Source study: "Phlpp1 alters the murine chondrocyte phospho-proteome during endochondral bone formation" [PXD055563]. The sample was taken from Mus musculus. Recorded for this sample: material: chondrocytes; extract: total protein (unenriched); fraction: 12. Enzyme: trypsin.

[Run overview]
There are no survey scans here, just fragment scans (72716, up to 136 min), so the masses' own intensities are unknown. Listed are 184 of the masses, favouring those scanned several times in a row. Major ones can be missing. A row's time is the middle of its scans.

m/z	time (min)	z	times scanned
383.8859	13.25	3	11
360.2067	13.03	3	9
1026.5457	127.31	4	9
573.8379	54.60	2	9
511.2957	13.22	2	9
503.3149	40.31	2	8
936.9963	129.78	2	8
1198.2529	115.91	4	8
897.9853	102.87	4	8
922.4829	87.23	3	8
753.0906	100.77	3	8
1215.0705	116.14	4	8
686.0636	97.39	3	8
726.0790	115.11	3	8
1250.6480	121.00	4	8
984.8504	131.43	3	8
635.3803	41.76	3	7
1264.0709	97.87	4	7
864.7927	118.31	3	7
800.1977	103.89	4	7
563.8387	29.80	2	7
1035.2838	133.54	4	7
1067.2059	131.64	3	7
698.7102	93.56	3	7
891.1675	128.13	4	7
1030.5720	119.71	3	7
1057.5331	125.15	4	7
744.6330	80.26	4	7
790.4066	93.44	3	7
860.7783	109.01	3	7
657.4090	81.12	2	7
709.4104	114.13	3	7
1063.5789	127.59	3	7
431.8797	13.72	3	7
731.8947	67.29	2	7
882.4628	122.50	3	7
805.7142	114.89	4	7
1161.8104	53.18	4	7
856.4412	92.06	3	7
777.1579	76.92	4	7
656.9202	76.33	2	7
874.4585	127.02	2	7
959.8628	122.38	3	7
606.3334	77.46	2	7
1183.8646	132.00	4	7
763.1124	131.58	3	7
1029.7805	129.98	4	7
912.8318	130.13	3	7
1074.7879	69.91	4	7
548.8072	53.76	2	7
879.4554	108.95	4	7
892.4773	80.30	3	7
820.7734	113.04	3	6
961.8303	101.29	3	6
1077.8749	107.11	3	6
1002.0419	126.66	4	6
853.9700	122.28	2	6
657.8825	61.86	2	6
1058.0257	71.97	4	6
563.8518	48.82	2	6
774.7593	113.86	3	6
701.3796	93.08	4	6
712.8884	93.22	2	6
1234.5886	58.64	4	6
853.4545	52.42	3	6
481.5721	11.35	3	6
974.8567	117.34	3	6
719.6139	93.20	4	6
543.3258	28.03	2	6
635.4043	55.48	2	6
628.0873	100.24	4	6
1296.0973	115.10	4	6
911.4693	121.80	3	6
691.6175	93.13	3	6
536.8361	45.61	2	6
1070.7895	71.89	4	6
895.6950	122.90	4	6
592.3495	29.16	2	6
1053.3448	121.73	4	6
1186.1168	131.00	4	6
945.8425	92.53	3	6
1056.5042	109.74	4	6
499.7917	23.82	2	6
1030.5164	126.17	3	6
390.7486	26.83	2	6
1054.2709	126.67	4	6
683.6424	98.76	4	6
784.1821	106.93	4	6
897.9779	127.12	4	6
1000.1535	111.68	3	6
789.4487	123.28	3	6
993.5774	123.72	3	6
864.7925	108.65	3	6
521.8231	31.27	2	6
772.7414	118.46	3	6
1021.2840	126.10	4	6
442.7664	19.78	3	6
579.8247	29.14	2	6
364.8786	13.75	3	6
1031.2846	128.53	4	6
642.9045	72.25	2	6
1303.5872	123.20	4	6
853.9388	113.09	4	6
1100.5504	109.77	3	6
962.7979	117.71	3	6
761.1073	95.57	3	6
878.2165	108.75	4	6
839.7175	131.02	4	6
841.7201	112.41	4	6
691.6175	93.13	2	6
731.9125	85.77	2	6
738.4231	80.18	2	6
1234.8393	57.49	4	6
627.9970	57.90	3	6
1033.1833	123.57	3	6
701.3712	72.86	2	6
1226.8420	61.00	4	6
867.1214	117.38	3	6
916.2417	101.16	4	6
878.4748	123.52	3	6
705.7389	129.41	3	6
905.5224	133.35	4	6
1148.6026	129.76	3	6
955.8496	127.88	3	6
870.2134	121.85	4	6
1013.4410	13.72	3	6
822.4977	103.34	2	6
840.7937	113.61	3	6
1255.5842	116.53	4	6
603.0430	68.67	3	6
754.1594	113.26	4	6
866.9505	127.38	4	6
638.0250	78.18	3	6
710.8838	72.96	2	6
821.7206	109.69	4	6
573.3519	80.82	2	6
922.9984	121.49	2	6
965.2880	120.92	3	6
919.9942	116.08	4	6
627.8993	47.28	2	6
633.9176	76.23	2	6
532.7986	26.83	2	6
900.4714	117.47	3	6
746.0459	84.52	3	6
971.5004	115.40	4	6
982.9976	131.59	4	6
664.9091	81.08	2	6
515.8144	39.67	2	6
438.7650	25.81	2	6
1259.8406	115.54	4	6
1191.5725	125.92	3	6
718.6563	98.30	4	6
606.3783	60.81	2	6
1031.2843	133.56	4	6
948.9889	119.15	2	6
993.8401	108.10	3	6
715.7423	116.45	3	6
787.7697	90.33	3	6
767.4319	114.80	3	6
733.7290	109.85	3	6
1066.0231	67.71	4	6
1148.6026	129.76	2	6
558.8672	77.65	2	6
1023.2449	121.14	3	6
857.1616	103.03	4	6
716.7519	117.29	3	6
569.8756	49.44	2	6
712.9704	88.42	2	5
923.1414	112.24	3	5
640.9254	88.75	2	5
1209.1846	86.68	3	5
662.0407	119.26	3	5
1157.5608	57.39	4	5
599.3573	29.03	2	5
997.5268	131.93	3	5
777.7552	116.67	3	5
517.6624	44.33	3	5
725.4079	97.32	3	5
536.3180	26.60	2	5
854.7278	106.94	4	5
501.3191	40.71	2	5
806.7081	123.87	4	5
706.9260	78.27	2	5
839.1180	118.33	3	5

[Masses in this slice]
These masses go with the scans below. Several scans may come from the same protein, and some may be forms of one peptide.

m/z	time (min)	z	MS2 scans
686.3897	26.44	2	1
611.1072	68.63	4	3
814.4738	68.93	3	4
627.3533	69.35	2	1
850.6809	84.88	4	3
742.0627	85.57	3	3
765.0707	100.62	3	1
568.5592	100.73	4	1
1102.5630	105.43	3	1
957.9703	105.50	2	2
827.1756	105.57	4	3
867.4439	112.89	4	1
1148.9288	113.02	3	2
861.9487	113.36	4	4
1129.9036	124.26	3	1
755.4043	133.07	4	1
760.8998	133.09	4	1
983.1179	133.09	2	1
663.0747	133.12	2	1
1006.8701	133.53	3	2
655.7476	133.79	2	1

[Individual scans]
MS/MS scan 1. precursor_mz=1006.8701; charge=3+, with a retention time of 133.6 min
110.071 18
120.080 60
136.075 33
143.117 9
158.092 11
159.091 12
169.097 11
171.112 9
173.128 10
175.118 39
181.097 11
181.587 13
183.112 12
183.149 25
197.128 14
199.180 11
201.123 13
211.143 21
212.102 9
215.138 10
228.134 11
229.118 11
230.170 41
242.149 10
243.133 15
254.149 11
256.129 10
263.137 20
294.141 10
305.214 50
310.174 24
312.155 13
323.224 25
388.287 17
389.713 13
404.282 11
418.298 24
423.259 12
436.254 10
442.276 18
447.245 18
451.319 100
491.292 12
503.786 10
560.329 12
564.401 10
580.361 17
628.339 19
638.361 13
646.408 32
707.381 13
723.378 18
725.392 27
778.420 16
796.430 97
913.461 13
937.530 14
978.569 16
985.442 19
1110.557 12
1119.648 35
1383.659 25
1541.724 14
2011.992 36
Candidate: [TMTpro]-WFSAPLLLEASEFLAEDSQEK[TMTpro] (prob. 90%)
Source protein: UDP-glucose:glycoprotein glucosyltransferase 1 (Uggt1, Q6P5E4)
Fragment matches:
451.319 → y1+
580.361 → y2+
1110.557 → y7+
491.292 → b1+
638.361 → b2+
725.392 → b3+
796.430 → b4+
1119.648 → b7+
389.713 → y4-NH3++
707.381 → b3-H2O+
778.420 → b4-H2O+
256.129 → int(SAP)
120.080 → imm. F
159.091 → imm. W
305.214 → whole tag

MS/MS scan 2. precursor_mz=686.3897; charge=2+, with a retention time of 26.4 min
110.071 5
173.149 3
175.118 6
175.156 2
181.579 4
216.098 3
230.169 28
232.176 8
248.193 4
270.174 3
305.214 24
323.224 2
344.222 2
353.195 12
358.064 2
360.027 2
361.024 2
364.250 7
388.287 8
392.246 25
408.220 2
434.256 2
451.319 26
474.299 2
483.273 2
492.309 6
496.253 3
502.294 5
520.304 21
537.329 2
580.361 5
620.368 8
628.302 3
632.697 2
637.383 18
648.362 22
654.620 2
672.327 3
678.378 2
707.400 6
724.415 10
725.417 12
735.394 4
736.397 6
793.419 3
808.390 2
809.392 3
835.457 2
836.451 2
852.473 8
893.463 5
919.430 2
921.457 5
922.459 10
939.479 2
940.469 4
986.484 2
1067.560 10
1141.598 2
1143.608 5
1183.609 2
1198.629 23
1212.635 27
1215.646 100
Candidate: [TMTpro]-SQQSGEK[TMTpro] (prob. 99%)
Source protein: Zinc finger protein 143 (Znf143, O70230)
Fragment matches:
451.319 → y1+
580.361 → y2+
637.383 → y3+
724.415 → y4+
852.473 → y5+
392.246 → b1+
520.304 → b2+
648.362 → b3+
735.394 → b4+
921.457 → b6+
502.294 → b2-H2O+
364.250 → a1+
492.309 → a2+
620.368 → a3+
707.400 → a4+
893.463 → a6+
305.214 → whole tag

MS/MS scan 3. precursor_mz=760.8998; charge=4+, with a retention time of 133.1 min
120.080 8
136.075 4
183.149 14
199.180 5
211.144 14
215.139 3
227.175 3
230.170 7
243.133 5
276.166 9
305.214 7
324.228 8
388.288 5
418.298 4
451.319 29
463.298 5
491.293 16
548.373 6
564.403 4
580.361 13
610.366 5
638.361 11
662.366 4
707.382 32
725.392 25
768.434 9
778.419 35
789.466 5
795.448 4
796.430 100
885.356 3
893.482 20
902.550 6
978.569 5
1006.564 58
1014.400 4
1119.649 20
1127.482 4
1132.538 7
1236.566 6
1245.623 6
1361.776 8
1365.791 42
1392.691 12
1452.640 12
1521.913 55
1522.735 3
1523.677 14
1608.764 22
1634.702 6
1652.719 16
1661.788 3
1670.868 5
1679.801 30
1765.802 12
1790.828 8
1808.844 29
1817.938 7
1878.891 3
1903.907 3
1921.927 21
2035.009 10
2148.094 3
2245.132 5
Against scan 1, the neutral mass is about 21.98 Da heavier. The peaks in common include that scan's b1+, b2+, b3+, b4+, b7+, y1+ and y2+. Moved by the same mass: that scan's y7+ to 1132.538.
Candidate: [TMTpro]-WFSAPLLLEASEFLAEDSQEK[TMTpro] with a sodium ion in place of a proton (+21.982 Da) (unlocalised) (prob. 90%)
Source protein: UDP-glucose:glycoprotein glucosyltransferase 1 (Uggt1, Q6P5E4)
Fragment matches:
451.319 → y1+
580.361 → y2+
795.448 → y4+
1132.538 → y7+
1245.623 → y8+
1392.691 → y9+
1608.764 → y11+
1679.801 → y12+
1808.844 → y13+
1921.927 → y14+
2035.009 → y15+
2148.094 → y16+
2245.132 → y17+
491.293 → b1+
638.361 → b2+
725.392 → b3+
796.430 → b4+
893.482 → b5+
1006.564 → b6+
1119.649 → b7+
1361.776 → b9+
1661.788 → y12-H2O+
1790.828 → y13-H2O+
1903.907 → y14-H2O+
707.382 → b3-H2O+
778.419 → b4-H2O+
463.298 → a1+
610.366 → a2+
768.434 → a4+
978.569 → a6+
183.149 → int(PL-CO)
199.180 → int(LL-CO)
211.144 → int(PL)
215.139 → int(LE-CO)
227.175 → int(LL)
243.133 → int(LE)
324.228 → int(PLL)
120.080 → imm. F
305.214 → whole tag

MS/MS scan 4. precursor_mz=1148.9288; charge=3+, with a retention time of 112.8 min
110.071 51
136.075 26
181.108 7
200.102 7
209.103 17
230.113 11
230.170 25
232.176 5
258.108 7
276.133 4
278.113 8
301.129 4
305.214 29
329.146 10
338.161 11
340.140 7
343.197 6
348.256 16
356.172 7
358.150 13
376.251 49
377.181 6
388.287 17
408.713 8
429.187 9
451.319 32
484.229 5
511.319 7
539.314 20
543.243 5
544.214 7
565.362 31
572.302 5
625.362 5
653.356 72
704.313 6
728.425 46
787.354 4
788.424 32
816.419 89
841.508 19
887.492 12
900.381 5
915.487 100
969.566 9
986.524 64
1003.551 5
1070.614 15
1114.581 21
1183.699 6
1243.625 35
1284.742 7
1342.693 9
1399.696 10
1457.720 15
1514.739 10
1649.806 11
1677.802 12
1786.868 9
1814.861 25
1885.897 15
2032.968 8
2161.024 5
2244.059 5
Candidate: [TMTpro]-AYNYVAQEVDGYHAFQTLTQIYNK[TMTpro] (prob. 99%)
Source protein: UDP-glucose:glycoprotein glucosyltransferase 1 (Uggt1, Q6P5E4)
Fragment matches:
451.319 → y1+
565.362 → y2+
728.425 → y3+
841.508 → y4+
969.566 → y5+
1070.614 → y6+
1183.699 → y7+
1284.742 → y8+
376.251 → b1+
539.314 → b2+
653.356 → b3+
816.419 → b4+
915.487 → b5+
986.524 → b6+
1114.581 → b7+
1243.625 → b8+
1342.693 → b9+
1457.720 → b10+
1514.739 → b11+
1677.802 → b12+
1814.861 → b13+
1885.897 → b14+
2032.968 → b15+
2161.024 → b16+
2244.059 → b17-H2O+
348.256 → a1+
511.319 → a2+
625.362 → a3+
788.424 → a4+
887.492 → a5+
1649.806 → a12+
1786.868 → a13+
181.108 → int(HA-CO)
200.102 → int(AQ)
209.103 → int(HA)
230.113 → int(QT)
258.108 → int(QE)
276.133 → int(FQ)
278.113 → int(YN)
301.129 → int(YH)
329.146 → int(AQE)
343.197 → int(QTL)
356.172 → int(HAF)
358.150 → int(GYH)
377.181 → int(NYV)
429.187 → int(GYHA)
484.229 → int(HAFQ)
110.071 → imm. H
136.075 → imm. Y
305.214 → whole tag

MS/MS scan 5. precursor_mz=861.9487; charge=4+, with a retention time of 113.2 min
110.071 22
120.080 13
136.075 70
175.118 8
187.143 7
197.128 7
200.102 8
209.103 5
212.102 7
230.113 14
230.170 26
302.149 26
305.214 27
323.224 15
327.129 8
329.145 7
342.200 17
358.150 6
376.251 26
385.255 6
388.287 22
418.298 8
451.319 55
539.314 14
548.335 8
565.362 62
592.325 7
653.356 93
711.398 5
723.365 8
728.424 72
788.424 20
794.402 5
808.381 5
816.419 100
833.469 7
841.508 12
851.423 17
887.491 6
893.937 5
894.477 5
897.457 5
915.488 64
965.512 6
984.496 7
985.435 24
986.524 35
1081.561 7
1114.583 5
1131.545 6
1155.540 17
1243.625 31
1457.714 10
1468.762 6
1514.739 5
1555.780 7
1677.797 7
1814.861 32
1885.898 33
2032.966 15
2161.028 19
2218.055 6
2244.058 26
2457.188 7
The same neutral mass as scan 4, in a different charge state and at about the same time. Recurring here: that scan's b13+, b14+, b15+, b16+, y1+, y2+, y3+ and y4+.
Candidate: [TMTpro]-AYNYVAQEVDGYHAFQTLTQIYNK[TMTpro] (prob. 99%)
Source protein: UDP-glucose:glycoprotein glucosyltransferase 1 (Uggt1, Q6P5E4)
Fragment matches:
451.319 → y1+
565.362 → y2+
728.424 → y3+
841.508 → y4+
376.251 → b1+
539.314 → b2+
653.356 → b3+
816.419 → b4+
915.488 → b5+
986.524 → b6+
1114.583 → b7+
1243.625 → b8+
1457.714 → b10+
1514.739 → b11+
1677.797 → b12+
1814.861 → b13+
1885.898 → b14+
2032.966 → b15+
2161.028 → b16+
1131.545 → b17++
548.335 → y2-NH3+
711.398 → y3-NH3+
2244.058 → b17-H2O+
788.424 → a4+
887.491 → a5+
200.102 → int(AQ)
209.103 → int(HA)
212.102 → int(QT-H2O)
230.113 → int(QT)
329.145 → int(AQE)
358.150 → int(GYH)
110.071 → imm. H
120.080 → imm. F
136.075 → imm. Y
305.214 → whole tag

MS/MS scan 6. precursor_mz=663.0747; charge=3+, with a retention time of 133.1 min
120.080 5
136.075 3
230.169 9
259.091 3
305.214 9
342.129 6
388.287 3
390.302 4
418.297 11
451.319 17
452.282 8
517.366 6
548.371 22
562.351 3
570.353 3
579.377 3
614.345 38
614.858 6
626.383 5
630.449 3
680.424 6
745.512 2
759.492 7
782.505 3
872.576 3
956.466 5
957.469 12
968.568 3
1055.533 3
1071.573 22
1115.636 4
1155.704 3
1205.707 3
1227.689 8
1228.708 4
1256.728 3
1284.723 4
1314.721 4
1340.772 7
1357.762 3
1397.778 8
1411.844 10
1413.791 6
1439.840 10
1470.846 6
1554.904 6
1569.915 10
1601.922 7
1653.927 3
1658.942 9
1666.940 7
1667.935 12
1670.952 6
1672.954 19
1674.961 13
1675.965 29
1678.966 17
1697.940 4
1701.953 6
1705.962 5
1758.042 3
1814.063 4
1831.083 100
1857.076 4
Candidate: [TMTpro]-IVLELFADIVPK[TMTpro] with a sodium ion in place of a proton (+21.982 Da); the site is not settled (prob. 90%)
Source protein: Peptidyl-prolyl cis-trans isomerase D (Ppid, Q9CR16)
Fragment matches:
451.319 → y1+
548.371 → y2+
968.568 → y6+
1115.636 → y7+
614.858 → y8++
1357.762 → y9+
1470.846 → y10+
1569.915 → y11+
418.297 → b1+
517.366 → b2+
630.449 → b3+
759.492 → b4+
872.576 → b5+
1227.689 → b8+
1340.772 → b9+
1439.840 → b10+
390.302 → a1+
1411.844 → a10+
120.080 → imm. F
305.214 → whole tag

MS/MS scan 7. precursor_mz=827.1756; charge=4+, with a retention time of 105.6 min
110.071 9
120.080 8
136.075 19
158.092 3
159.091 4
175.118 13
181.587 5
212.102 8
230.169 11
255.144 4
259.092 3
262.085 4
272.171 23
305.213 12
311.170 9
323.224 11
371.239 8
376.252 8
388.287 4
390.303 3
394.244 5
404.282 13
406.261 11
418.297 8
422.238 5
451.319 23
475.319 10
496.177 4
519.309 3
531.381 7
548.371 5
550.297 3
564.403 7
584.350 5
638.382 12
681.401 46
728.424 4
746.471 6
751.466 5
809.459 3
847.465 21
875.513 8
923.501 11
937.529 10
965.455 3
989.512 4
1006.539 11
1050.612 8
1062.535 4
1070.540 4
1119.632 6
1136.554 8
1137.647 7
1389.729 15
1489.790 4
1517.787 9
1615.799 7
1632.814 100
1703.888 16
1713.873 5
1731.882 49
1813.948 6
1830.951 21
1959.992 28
Candidate: [TMTpro]-AVYLGELSHDQDVVEYIM[Oxidation]NQPNVVPR (prob. 99%)
Source protein: UDP-glucose:glycoprotein glucosyltransferase 1 (Uggt1, Q6P5E4)
Fragment matches:
175.118 → y1+
272.171 → y2+
371.239 → y3+
584.350 → y5+
681.401 → y6+
809.459 → y7+
923.501 → y8+
1070.540 → y9+
376.252 → b1+
475.319 → b2+
638.382 → b3+
751.466 → b4+
937.529 → b6+
1050.612 → b7+
1137.647 → b8+
1389.729 → b10+
1517.787 → b11+
1632.814 → b12+
1731.882 → b13+
1830.951 → b14+
1959.992 → b15+
158.092 → y1-NH3+
255.144 → y2-NH3+
1006.539 → y9-CH4SO+
1119.632 → b8-H2O+
1615.799 → b12-NH3+
1713.873 → b13-H2O+
1489.790 → a11+
1703.888 → a13+
212.102 → int(PN)
262.085 → int(M[Oxidation]N)
311.170 → int(PNV)
496.177 → int(HDQD)
110.071 → imm. H
136.075 → imm. Y
305.213 → whole tag

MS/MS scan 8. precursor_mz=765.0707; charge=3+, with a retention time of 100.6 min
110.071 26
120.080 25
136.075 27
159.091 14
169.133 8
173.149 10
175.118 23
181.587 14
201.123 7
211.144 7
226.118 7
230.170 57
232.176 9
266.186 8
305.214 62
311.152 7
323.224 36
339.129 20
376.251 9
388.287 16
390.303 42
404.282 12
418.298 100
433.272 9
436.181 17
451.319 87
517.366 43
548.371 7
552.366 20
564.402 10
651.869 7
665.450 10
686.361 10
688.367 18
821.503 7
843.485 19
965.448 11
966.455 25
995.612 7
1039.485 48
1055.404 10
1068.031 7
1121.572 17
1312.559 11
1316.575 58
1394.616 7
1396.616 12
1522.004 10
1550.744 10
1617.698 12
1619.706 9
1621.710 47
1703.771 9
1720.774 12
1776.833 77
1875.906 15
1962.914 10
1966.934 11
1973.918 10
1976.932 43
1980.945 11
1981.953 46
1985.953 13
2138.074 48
Candidate: [TMTpro]-IVPEWQDYDQEIK[TMTpro] and a sodium ion in place of a proton (+21.982 Da), position not fixed by the fragments (prob. 90%)
Source protein: UDP-glucose:glycoprotein glucosyltransferase 1 (Uggt1, Q6P5E4)
Fragment matches:
451.319 → y1+
564.402 → y2+
843.485 → y4+
1121.572 → y6+
1550.744 → y9+
1776.833 → y11+
1875.906 → y12+
418.298 → b1+
517.366 → b2+
390.303 → a1+
136.075 → imm. Y
159.091 → imm. W
305.214 → whole tag

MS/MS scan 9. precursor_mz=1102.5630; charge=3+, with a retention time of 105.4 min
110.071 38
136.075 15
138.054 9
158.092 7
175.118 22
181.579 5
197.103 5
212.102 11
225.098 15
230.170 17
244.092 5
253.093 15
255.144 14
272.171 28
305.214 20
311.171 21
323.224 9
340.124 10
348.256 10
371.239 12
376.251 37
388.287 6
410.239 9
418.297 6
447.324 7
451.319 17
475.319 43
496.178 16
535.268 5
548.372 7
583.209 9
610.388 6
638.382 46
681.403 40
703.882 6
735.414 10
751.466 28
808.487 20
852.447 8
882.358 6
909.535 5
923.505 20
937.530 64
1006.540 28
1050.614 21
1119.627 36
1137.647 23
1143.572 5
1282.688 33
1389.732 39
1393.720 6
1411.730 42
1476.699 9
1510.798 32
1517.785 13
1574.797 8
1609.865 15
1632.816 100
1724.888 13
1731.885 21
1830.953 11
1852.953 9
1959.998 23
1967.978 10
The same neutral mass as scan 7, at another charge and at about the same time. Recurring here: that scan's b13+, b14+, b15+, y1+, y2+, y3+, y6+ and y8+.
Candidate: [TMTpro]-AVYLGELSHDQDVVEYIM[Oxidation]NQPNVVPR (prob. 99%)
Source protein: UDP-glucose:glycoprotein glucosyltransferase 1 (Uggt1, Q6P5E4)
Fragment matches:
175.118 → y1+
272.171 → y2+
371.239 → y3+
681.403 → y6+
923.505 → y8+
1574.797 → y13+
376.251 → b1+
475.319 → b2+
638.382 → b3+
751.466 → b4+
808.487 → b5+
937.530 → b6+
1050.614 → b7+
1137.647 → b8+
1389.732 → b10+
1517.785 → b11+
1632.816 → b12+
1731.885 → b13+
1830.953 → b14+
1959.998 → b15+
158.092 → y1-NH3+
255.144 → y2-NH3+
1006.540 → y9-CH4SO+
1282.688 → y11-CH4SO+
1411.730 → y12-CH4SO+
1510.798 → y13-CH4SO+
1609.865 → y14-CH4SO+
1724.888 → y15-CH4SO+
1852.953 → y16-CH4SO+
1967.978 → y17-CH4SO+
1119.627 → b8-H2O+
348.256 → a1+
447.324 → a2+
610.388 → a3+
909.535 → a6+
197.103 → int(SH-CO)
212.102 → int(PN)
225.098 → int(SH)
244.092 → int(DQ)
253.093 → int(HD)
311.171 → int(PNV)
340.124 → int(SHD)
410.239 → int(PNVV)
496.178 → int(HDQD)
110.071 → imm. H
136.075 → imm. Y
305.214 → whole tag

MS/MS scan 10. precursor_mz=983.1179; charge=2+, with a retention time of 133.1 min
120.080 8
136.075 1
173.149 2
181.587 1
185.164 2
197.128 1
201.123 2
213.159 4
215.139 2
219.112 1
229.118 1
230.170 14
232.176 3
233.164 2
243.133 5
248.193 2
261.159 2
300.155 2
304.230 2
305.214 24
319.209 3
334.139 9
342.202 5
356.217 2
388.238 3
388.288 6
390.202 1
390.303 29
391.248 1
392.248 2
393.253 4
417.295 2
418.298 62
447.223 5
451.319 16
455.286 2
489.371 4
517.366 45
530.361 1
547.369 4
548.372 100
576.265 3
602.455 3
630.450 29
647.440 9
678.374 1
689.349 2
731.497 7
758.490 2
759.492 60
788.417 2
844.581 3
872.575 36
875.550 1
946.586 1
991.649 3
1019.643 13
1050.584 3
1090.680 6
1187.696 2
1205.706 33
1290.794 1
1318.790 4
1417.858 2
Relative to scan 6, this peptide measures about 21.98 Da lighter. Shared peaks include that scan's b1+, b2+, b3+, b4+, b5+, y1+ and y2+. Moved by the same mass: scan 6's b8+ to 1205.706, b9+ to 1318.790, b10+ to 1417.858, y6+ to 946.586.
Candidate: [TMTpro]-IVLELFADIVPK[TMTpro] (prob. 99%)
Source protein: Peptidyl-prolyl cis-trans isomerase D (Ppid, Q9CR16)
Fragment matches:
451.319 → y1+
548.372 → y2+
647.440 → y3+
875.550 → y5+
946.586 → y6+
418.298 → b1+
517.366 → b2+
630.450 → b3+
759.492 → b4+
872.575 → b5+
1019.643 → b6+
1090.680 → b7+
1205.706 → b8+
1318.790 → b9+
1417.858 → b10+
530.361 → y2-H2O+
1187.696 → b8-H2O+
390.303 → a1+
489.371 → a2+
602.455 → a3+
731.497 → a4+
844.581 → a5+
991.649 → a6+
1290.794 → a9+
185.164 → int(VL-CO)
197.128 → int(VP)
201.123 → int(DI-CO)
213.159 → int(VL)
215.139 → int(LE-CO)
219.112 → int(FA)
229.118 → int(DI)
233.164 → int(LF-CO)
243.133 → int(LE)
261.159 → int(LF)
300.155 → int(ADI)
334.139 → int(FAD)
342.202 → int(VLE)
356.217 → int(LEL)
390.202 → int(ELF)
447.223 → int(LFAD)
455.286 → int(VLEL)
120.080 → imm. F
305.214 → whole tag

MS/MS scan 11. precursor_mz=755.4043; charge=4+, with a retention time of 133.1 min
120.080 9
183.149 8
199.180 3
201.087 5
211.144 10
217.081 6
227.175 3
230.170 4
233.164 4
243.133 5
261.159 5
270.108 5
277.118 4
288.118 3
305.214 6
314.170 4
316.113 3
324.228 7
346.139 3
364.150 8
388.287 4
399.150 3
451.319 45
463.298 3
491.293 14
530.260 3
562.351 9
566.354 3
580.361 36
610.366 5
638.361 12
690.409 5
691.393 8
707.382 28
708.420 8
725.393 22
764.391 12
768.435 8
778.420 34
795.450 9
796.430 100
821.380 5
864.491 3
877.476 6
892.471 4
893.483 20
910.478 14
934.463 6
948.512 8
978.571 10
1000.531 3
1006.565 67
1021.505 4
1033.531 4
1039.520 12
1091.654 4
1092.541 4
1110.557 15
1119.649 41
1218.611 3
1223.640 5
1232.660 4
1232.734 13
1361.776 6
The same neutral mass as scan 1, at another charge. Recurring here: scan 1's b1+, b2+, b3+, b4+, b7+, y1+, y2+ and y7+.
Candidate: [TMTpro]-WFSAPLLLEASEFLAEDSQEK[TMTpro] (prob. 99%)
Source protein: UDP-glucose:glycoprotein glucosyltransferase 1 (Uggt1, Q6P5E4)
Fragment matches:
451.319 → y1+
580.361 → y2+
708.420 → y3+
795.450 → y4+
910.478 → y5+
1039.520 → y6+
1110.557 → y7+
1223.640 → y8+
491.293 → b1+
638.361 → b2+
725.393 → b3+
796.430 → b4+
893.483 → b5+
1006.565 → b6+
1119.649 → b7+
1232.734 → b8+
1361.776 → b9+
562.351 → y2-H2O+
690.409 → y3-H2O+
691.393 → y3-NH3+
892.471 → y5-H2O+
1021.505 → y6-H2O+
1092.541 → y7-H2O+
707.382 → b3-H2O+
778.420 → b4-H2O+
463.298 → a1+
610.366 → a2+
768.435 → a4+
978.571 → a6+
1091.654 → a7+
183.149 → int(PL-CO)
199.180 → int(LL-CO)
201.087 → int(EA)
211.144 → int(PL)
217.081 → int(SE)
227.175 → int(LL)
233.164 → int(FL-CO)
243.133 → int(LE)
261.159 → int(FL)
270.108 → int(EAS-H2O)
277.118 → int(EF)
288.118 → int(EAS)
314.170 → int(LEA)
316.113 → int(AED)
324.228 → int(PLL)
346.139 → int(SEF-H2O)
364.150 → int(SEF)
566.354 → int(PLLLE)
120.080 → imm. F
305.214 → whole tag
Probable second peptide in the scan: [TMTpro]-QMAEIAVNAVLTVADMER, 3+, precursor 755.73. Ions: b4+ 764.391, y7+ 821.380, b5+ 877.476, y8+ 934.463, b6+ 948.512, y9+ 1033.531, y11+ 1218.611, b9+ 1232.660

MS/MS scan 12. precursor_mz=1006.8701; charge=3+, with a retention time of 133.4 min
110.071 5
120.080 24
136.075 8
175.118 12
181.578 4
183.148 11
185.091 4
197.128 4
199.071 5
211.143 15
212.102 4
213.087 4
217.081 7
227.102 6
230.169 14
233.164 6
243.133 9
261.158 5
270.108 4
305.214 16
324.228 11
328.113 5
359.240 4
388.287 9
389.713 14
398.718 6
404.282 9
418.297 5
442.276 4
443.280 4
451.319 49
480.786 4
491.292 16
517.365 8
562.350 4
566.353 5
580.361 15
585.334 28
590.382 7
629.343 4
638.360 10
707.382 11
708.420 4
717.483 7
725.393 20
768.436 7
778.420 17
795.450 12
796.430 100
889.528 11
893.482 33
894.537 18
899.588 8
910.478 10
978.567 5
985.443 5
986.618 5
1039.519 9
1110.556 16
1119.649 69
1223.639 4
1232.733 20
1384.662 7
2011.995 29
Same precursor as scan 1 and at about the same time. The peaks in common include that scan's b1+, b2+, b3+, b4+, b7+, y1+, y2+ and y7+.
Candidate: [TMTpro]-WFSAPLLLEASEFLAEDSQEK[TMTpro] (prob. 99%)
Source protein: UDP-glucose:glycoprotein glucosyltransferase 1 (Uggt1, Q6P5E4)
Fragment matches:
451.319 → y1+
580.361 → y2+
708.420 → y3+
795.450 → y4+
910.478 → y5+
1039.519 → y6+
1110.556 → y7+
1223.639 → y8+
491.292 → b1+
638.360 → b2+
725.393 → b3+
796.430 → b4+
893.482 → b5+
1119.649 → b7+
1232.733 → b8+
562.350 → y2-H2O+
389.713 → y4-NH3++
707.382 → b3-H2O+
778.420 → b4-H2O+
768.436 → a4+
183.148 → int(PL-CO)
199.071 → int(SE-H2O)
211.143 → int(PL)
217.081 → int(SE)
233.164 → int(FL-CO)
243.133 → int(LE)
261.158 → int(FL)
324.228 → int(PLL)
566.353 → int(PLLLE)
120.080 → imm. F
305.214 → whole tag

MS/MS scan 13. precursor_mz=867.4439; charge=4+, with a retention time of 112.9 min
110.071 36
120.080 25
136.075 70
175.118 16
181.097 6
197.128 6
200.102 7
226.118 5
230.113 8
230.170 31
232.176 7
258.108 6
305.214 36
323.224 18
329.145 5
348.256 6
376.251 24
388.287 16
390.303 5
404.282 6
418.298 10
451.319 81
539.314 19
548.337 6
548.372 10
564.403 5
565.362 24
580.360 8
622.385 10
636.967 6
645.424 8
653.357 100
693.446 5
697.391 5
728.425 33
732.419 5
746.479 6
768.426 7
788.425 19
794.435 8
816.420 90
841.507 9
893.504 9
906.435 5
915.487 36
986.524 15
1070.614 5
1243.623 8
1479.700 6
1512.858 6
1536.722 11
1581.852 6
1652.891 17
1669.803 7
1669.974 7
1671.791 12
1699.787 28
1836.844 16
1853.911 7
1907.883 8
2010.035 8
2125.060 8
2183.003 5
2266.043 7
Relative to scan 5, this peptide measures about 21.98 Da heavier. Recurring here: that scan's b4+, b5+, b6+, b8+, y1+, y2+, y3+ and y4+. Shifted by that mass: scan 5's b10+ to 1479.700, b11+ to 1536.722, b12+ to 1699.787, b13+ to 1836.844, b14+ to 1907.883.
Candidate: [TMTpro]-AYNYVAQEVDGYHAFQTLTQIYNK[TMTpro] plus a sodium ion in place of a proton (+21.982 Da), site not determined (prob. 90%)
Source protein: UDP-glucose:glycoprotein glucosyltransferase 1 (Uggt1, Q6P5E4)
Fragment matches:
451.319 → y1+
565.362 → y2+
728.425 → y3+
841.507 → y4+
1070.614 → y6+
2125.060 → y15+
376.251 → b1+
539.314 → b2+
653.357 → b3+
816.420 → b4+
915.487 → b5+
986.524 → b6+
1243.623 → b8+
1479.700 → b10+
1536.722 → b11+
1699.787 → b12+
1836.844 → b13+
1907.883 → b14+
2183.003 → b16+
548.337 → y2-NH3+
2266.043 → b17-H2O+
348.256 → a1+
788.425 → a4+
1671.791 → a12+
200.102 → int(AQ)
230.113 → int(QT)
258.108 → int(QE)
329.145 → int(AQE)
110.071 → imm. H
120.080 → imm. F
136.075 → imm. Y
305.214 → whole tag

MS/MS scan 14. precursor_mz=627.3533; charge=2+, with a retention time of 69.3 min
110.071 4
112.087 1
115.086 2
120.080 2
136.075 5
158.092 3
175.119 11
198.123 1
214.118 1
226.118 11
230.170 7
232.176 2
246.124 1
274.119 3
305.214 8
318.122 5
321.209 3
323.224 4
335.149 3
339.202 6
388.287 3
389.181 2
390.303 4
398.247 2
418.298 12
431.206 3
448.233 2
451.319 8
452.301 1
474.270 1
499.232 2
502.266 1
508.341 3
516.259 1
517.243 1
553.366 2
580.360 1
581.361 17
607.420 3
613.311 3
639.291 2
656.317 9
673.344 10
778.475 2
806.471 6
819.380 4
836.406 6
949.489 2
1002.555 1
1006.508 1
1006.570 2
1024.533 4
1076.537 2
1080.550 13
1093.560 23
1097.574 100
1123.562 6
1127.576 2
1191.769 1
Candidate: [TMTpro]-LYPQIC[Carbamidomethyl]R (prob. 98%)
Source protein: EGF-like repeat and discoidin I-like domain-containing protein 3 (Edil3, O35474)
Fragment matches:
175.119 → y1+
335.149 → y2+
448.233 → y3+
673.344 → y5+
836.406 → y6+
418.298 → b1+
581.361 → b2+
806.471 → b4+
158.092 → y1-NH3+
318.122 → y2-NH3+
431.206 → y3-NH3+
656.317 → y5-NH3+
819.380 → y6-NH3+
390.303 → a1+
553.366 → a2+
778.475 → a4+
339.202 → int(PQI)
389.181 → int(YPQ)
499.232 → int(PQIC[Carbamidomethyl])
502.266 → int(YPQI)
112.087 → imm. R-NH3
136.075 → imm. Y
305.214 → whole tag

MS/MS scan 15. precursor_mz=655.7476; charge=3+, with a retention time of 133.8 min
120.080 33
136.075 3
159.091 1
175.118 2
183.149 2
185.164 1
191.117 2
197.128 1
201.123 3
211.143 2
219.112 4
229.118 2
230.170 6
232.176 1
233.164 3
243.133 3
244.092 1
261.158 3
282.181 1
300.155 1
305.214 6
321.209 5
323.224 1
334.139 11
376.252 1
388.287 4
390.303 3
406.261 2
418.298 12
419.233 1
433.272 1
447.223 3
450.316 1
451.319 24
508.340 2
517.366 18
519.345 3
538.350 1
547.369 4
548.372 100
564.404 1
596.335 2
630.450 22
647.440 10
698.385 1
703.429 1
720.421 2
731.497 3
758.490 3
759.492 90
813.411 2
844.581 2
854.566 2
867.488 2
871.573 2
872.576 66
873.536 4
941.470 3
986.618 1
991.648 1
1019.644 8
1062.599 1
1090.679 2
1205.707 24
Same neutral mass as scan 10, in a different charge state. The peaks in common include scan 10's b4+, b5+, b6+, b7+, b8+, y1+, y2+ and y3+.
Candidate: [TMTpro]-IVLELFADIVPK[TMTpro] (prob. 99%)
Source protein: Peptidyl-prolyl cis-trans isomerase D (Ppid, Q9CR16)
Fragment matches:
451.319 → y1+
548.372 → y2+
647.440 → y3+
418.298 → b1+
517.366 → b2+
630.450 → b3+
759.492 → b4+
872.576 → b5+
1019.644 → b6+
1090.679 → b7+
1205.707 → b8+
854.566 → b5-H2O+
390.303 → a1+
731.497 → a4+
844.581 → a5+
991.648 → a6+
191.117 → int(FA-CO)
197.128 → int(VP)
201.123 → int(DI-CO)
219.112 → int(FA)
229.118 → int(DI)
233.164 → int(LF-CO)
243.133 → int(LE)
261.158 → int(LF)
300.155 → int(ADI)
334.139 → int(FAD)
447.223 → int(LFAD)
120.080 → imm. F
305.214 → whole tag

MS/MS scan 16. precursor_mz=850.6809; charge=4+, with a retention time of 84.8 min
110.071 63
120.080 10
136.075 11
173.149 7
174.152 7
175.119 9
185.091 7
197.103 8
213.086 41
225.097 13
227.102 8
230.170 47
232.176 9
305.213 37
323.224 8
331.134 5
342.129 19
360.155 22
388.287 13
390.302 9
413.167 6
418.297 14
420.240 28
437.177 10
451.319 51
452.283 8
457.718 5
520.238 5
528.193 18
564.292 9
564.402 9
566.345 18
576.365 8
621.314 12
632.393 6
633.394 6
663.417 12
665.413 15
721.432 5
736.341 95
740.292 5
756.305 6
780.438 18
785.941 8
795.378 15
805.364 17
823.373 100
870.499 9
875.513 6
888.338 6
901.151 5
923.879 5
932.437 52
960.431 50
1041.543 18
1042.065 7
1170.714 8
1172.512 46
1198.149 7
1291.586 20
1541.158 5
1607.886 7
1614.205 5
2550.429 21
Candidate: [TMTpro]-DGSGDSHPDFPEDADIDLK[TMTpro]DVDK[TMTpro] (prob. 99%)
Source protein: Peptidyl-prolyl cis-trans isomerase D (Ppid, Q9CR16)
Fragment matches:
451.319 → y1+
566.345 → y2+
665.413 → y3+
780.438 → y4+
663.417 → y6++
870.499 → y10++
420.240 → b1+
564.292 → b3+
621.314 → b4+
736.341 → b5+
823.373 → b6+
960.431 → b7+
1172.512 → b9+
923.879 → b15++
805.364 → b6-H2O+
520.238 → b8-H2O++
795.378 → a6+
932.437 → a7+
185.091 → int(PD-CO)
197.103 → int(SH-CO)
213.086 → int(PD)
225.097 → int(SH)
227.102 → int(PE)
342.129 → int(PED)
360.155 → int(PDF)
413.167 → int(PEDA)
437.177 → int(DSHP)
528.193 → int(PEDAD)
110.071 → imm. H
120.080 → imm. F
305.213 → whole tag

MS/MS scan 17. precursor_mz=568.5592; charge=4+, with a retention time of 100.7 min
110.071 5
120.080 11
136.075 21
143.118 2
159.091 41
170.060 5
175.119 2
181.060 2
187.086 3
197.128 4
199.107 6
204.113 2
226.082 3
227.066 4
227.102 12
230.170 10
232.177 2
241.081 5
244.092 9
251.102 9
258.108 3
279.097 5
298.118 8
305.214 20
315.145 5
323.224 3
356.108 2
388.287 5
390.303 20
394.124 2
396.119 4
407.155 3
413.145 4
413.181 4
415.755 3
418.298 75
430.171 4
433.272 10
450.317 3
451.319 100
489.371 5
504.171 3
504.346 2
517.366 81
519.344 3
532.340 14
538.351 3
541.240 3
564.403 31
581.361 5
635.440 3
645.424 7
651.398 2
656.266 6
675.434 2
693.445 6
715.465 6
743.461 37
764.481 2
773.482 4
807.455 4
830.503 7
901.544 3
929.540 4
Against scan 8, the neutral mass is about 21.98 Da lighter. Recurring here: that scan's b1+, b2+, y1+ and y2+.
Candidate: [TMTpro]-IVPEWQDYDQEIK[TMTpro] (prob. 99%)
Source protein: UDP-glucose:glycoprotein glucosyltransferase 1 (Uggt1, Q6P5E4)
Fragment matches:
451.319 → y1+
564.403 → y2+
693.445 → y3+
418.298 → b1+
517.366 → b2+
743.461 → b4+
929.540 → b5+
675.434 → y3-H2O+
390.303 → a1+
489.371 → a2+
715.465 → a4+
901.544 → a5+
197.128 → int(VP)
199.107 → int(PE-CO)
227.102 → int(PE)
244.092 → int(QD)
251.102 → int(DY-CO)
258.108 → int(QE)
279.097 → int(DY)
315.145 → int(WQ)
394.124 → int(DYD)
407.155 → int(QDY)
413.181 → int(PEW)
430.171 → int(WQD)
541.240 → int(PEWQ)
656.266 → int(PEWQD)
136.075 → imm. Y
159.091 → imm. W
305.214 → whole tag

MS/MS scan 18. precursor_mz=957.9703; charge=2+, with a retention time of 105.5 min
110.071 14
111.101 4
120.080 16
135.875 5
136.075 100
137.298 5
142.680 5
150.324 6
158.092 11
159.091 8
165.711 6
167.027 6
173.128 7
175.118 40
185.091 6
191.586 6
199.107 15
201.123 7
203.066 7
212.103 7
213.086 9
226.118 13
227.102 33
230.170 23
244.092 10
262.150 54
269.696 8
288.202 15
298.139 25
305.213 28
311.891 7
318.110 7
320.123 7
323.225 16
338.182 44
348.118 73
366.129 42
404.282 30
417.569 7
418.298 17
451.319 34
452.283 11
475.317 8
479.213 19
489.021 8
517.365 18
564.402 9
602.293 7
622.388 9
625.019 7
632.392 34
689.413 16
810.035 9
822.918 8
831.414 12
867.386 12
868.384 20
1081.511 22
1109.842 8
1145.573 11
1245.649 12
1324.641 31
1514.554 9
Candidate: no peptide assigned

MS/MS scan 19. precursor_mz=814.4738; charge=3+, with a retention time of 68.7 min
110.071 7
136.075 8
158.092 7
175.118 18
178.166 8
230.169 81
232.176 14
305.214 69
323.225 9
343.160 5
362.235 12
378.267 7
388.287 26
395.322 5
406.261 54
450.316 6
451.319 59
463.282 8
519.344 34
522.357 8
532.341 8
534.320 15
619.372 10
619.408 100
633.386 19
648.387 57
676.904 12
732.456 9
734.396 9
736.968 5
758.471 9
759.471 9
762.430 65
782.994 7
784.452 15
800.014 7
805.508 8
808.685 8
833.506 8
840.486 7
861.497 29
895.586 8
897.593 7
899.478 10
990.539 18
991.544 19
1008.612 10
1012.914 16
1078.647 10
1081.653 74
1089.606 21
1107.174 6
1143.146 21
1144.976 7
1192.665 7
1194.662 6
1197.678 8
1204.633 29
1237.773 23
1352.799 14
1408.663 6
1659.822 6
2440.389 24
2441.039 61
Candidate: [TMTpro]-TLENVEVN[Deamidated]GEK[TMTpro]PAK[TMTpro] (prob. 99%)
Source protein: Peptidyl-prolyl cis-trans isomerase D (Ppid, Q9CR16)
Fragment matches:
451.319 → y1+
522.357 → y2+
619.408 → y3+
1237.773 → y6+
1352.799 → y7+
676.904 → y7++
840.486 → y10++
406.261 → b1+
519.344 → b2+
648.387 → b3+
762.430 → b4+
861.497 → b5+
990.539 → b6+
1089.606 → b7+
1204.633 → b8+
378.267 → a1+
833.506 → a5+
343.160 → int(ENV)
619.372 → int(GEK[TMTpro])
734.396 → int(N[Deamidated]GEK[TMTpro])
305.214 → whole tag
991.544 → b6+ isotope

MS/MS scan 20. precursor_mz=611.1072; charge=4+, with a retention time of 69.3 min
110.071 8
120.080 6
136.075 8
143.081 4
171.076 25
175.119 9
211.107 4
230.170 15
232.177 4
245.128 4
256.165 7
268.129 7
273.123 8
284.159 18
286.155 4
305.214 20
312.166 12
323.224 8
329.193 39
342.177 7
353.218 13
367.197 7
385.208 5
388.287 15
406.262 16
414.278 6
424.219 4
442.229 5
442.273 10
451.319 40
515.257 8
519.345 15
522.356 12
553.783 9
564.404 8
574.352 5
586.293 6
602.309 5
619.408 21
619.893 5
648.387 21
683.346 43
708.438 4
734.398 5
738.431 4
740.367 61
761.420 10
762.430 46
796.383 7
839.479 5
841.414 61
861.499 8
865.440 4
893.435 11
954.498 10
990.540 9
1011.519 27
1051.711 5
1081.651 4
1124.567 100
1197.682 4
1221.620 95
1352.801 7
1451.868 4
The same neutral mass as scan 19, in a different charge state. Shared peaks include that scan's b3+, b4+, b5+, b6+, y1+, y2+, y3+ and y7+.
Candidate: [TMTpro]-TLENVEVN[Deamidated]GEK[TMTpro]PAK[TMTpro] (prob. 90%)
Source protein: Peptidyl-prolyl cis-trans isomerase D (Ppid, Q9CR16)
Fragment matches:
451.319 → y1+
522.356 → y2+
619.408 → y3+
1051.711 → y4+
1352.801 → y7+
1451.868 → y8+
406.262 → b1+
519.345 → b2+
648.387 → b3+
762.430 → b4+
861.499 → b5+
990.540 → b6+
442.229 → int(NVEV)
734.398 → int(N[Deamidated]GEK[TMTpro])
305.214 → whole tag

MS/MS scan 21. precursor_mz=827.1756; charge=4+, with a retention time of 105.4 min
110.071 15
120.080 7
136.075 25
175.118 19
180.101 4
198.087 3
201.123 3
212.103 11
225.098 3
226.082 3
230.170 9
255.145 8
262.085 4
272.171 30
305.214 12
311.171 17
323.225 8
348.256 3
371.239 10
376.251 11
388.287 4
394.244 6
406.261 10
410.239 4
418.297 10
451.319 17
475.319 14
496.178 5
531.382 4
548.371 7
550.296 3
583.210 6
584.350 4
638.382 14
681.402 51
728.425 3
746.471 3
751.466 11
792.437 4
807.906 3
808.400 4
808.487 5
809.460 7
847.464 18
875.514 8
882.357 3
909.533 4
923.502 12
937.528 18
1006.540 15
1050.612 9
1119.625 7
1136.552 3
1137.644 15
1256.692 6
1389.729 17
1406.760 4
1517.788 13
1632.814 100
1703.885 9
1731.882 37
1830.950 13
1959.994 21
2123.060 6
The same precursor as scan 7 and at about the same time. Recurring here: scan 7's b15+, y1+, y2+, y3+, y5+, y6+, y7+ and y8+.
Candidate: [TMTpro]-AVYLGELSHDQDVVEYIM[Oxidation]NQPNVVPR (prob. 99%)
Source protein: UDP-glucose:glycoprotein glucosyltransferase 1 (Uggt1, Q6P5E4)
Fragment matches:
175.118 → y1+
272.171 → y2+
371.239 → y3+
584.350 → y5+
681.402 → y6+
809.460 → y7+
923.502 → y8+
376.251 → b1+
475.319 → b2+
638.382 → b3+
751.466 → b4+
808.487 → b5+
937.528 → b6+
1050.612 → b7+
1137.644 → b8+
1389.729 → b10+
1517.788 → b11+
1632.814 → b12+
1731.882 → b13+
1830.950 → b14+
1959.994 → b15+
2123.060 → b16+
255.145 → y2-NH3+
792.437 → y7-NH3+
1006.540 → y9-CH4SO+
1119.625 → b8-H2O+
1256.692 → b9-H2O+
807.906 → b12-H2O++
808.400 → b12-NH3++
348.256 → a1+
909.533 → a6+
1703.885 → a13+
201.123 → int(LS)
212.103 → int(PN)
225.098 → int(SH)
262.085 → int(M[Oxidation]N)
311.171 → int(PNV)
410.239 → int(PNVV)
496.178 → int(HDQD)
110.071 → imm. H
136.075 → imm. Y
305.214 → whole tag

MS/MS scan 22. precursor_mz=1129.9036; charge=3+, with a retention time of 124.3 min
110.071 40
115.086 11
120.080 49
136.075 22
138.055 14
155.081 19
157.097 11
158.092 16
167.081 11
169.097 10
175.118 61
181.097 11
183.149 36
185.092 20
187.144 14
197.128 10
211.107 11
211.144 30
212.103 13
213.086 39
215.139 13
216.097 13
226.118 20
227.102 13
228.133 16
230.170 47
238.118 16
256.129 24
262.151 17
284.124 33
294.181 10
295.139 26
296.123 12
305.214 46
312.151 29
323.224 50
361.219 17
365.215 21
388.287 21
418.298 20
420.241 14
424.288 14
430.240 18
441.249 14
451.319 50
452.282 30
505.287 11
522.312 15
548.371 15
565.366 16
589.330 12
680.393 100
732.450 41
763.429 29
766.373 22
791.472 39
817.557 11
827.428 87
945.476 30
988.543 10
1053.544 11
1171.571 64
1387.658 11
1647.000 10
Candidate: [TMTpro]-FLDM[Oxidation]PQSPLFTLNLNTPESWM[Oxidation]VESVR (prob. 90%)
Source protein: UDP-glucose:glycoprotein glucosyltransferase 1 (Uggt1, Q6P5E4)
Fragment matches:
175.118 → y1+
361.219 → y3+
589.330 → y5+
452.282 → b1+
565.366 → b2+
680.393 → b3+
827.428 → b4+
158.092 → y1-NH3+
945.476 → y8-CH4SO+
1171.571 → y10-CH4SO+
763.429 → b4-CH4SO+
988.543 → b6-CH4SO+
424.288 → a1+
120.080 → imm. F
305.214 → whole tag

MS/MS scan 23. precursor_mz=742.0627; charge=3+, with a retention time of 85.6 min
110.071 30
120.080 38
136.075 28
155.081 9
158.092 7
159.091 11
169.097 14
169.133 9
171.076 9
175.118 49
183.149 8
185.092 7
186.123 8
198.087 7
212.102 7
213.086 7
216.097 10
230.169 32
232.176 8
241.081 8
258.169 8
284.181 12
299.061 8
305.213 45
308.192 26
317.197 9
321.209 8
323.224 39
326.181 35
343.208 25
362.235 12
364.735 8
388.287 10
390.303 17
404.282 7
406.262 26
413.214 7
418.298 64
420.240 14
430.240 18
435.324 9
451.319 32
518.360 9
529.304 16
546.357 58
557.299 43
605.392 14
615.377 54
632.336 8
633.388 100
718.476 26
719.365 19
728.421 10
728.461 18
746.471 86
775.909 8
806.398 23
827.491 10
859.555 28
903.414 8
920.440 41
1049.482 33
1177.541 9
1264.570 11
Candidate: [TMTpro]-LQSLLTSQENSSTTSPAR (prob. 99%)
Source protein: Complement component receptor 1-like protein (Cr1l, Q64735)
Fragment matches:
175.118 → y1+
343.208 → y3+
430.240 → y4+
632.336 → y6+
719.365 → y7+
806.398 → y8+
920.440 → y9+
1049.482 → y10+
1177.541 → y11+
1264.570 → y12+
418.298 → b1+
546.357 → b2+
633.388 → b3+
746.471 → b4+
859.555 → b5+
158.092 → y1-NH3+
326.181 → y3-NH3+
413.214 → y4-NH3+
903.414 → y9-NH3+
615.377 → b3-H2O+
728.461 → b4-H2O+
390.303 → a1+
518.360 → a2+
605.392 → a3+
718.476 → a4+
169.097 → int(PA)
185.092 → int(SP)
198.087 → int(QS-H2O)
216.097 → int(QS)
305.213 → whole tag

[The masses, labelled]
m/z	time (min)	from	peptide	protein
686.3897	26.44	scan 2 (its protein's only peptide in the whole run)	[TMTpro]-SQQSGEK[TMTpro]	Znf143 (rests on one peptide)
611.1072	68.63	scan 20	[TMTpro]-TLENVEVN[Deamidated]GEK[TMTpro]PAK[TMTpro]	Ppid
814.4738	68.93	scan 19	[TMTpro]-TLENVEVN[Deamidated]GEK[TMTpro]PAK[TMTpro]	Ppid
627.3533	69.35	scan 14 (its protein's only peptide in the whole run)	[TMTpro]-LYPQIC[Carbamidomethyl]R	Edil3 (rests on one peptide)
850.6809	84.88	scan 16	[TMTpro]-DGSGDSHPDFPEDADIDLK[TMTpro]DVDK[TMTpro]	Ppid
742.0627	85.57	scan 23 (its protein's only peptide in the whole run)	[TMTpro]-LQSLLTSQENSSTTSPAR	Cr1l (rests on one peptide)
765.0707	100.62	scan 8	[TMTpro]-IVPEWQDYDQEIK[TMTpro] with a sodium ion in place of a proton (+21.982 Da); the site is not settled	Uggt1
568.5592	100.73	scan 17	[TMTpro]-IVPEWQDYDQEIK[TMTpro]	Uggt1
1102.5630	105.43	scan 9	[TMTpro]-AVYLGELSHDQDVVEYIM[Oxidation]NQPNVVPR	Uggt1
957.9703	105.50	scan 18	unknown	-
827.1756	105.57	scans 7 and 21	[TMTpro]-AVYLGELSHDQDVVEYIM[Oxidation]NQPNVVPR	Uggt1
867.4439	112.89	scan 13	[TMTpro]-AYNYVAQEVDGYHAFQTLTQIYNK[TMTpro] + a sodium ion in place of a proton (+21.982 Da) (site open)	Uggt1
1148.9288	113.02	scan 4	[TMTpro]-AYNYVAQEVDGYHAFQTLTQIYNK[TMTpro]	Uggt1
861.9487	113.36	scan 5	[TMTpro]-AYNYVAQEVDGYHAFQTLTQIYNK[TMTpro]	Uggt1
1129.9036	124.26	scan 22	[TMTpro]-FLDM[Oxidation]PQSPLFTLNLNTPESWM[Oxidation]VESVR	Uggt1
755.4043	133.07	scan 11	[TMTpro]-WFSAPLLLEASEFLAEDSQEK[TMTpro]	Uggt1
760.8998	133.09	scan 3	[TMTpro]-WFSAPLLLEASEFLAEDSQEK[TMTpro], carrying a sodium ion in place of a proton (+21.982 Da) at an undetermined site	Uggt1
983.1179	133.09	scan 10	[TMTpro]-IVLELFADIVPK[TMTpro]	Ppid
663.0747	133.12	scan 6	[TMTpro]-IVLELFADIVPK[TMTpro], carrying a sodium ion in place of a proton (+21.982 Da) at an undetermined site	Ppid
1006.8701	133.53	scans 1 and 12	[TMTpro]-WFSAPLLLEASEFLAEDSQEK[TMTpro]	Uggt1
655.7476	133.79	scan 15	[TMTpro]-IVLELFADIVPK[TMTpro]	Ppid

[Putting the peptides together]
- Scans 1, 3, 4, 5, 7, 8, 9, 11, 12, 13, 17, 21 and 22: 5 peptides of UDP-glucose:glycoprotein glucosyltransferase 1 (Uggt1, Q6P5E4). These scans cover residues 55-75, 554-577, 669-694, 1061-1086 and 1509-1521 of its 1551 residues.
- Scans 6, 10, 15, 16, 19 and 20: 3 peptides of Peptidyl-prolyl cis-trans isomerase D (Ppid, Q9CR16). These scans cover residues 32-43, 161-174 and 196-218 of its 370 residues.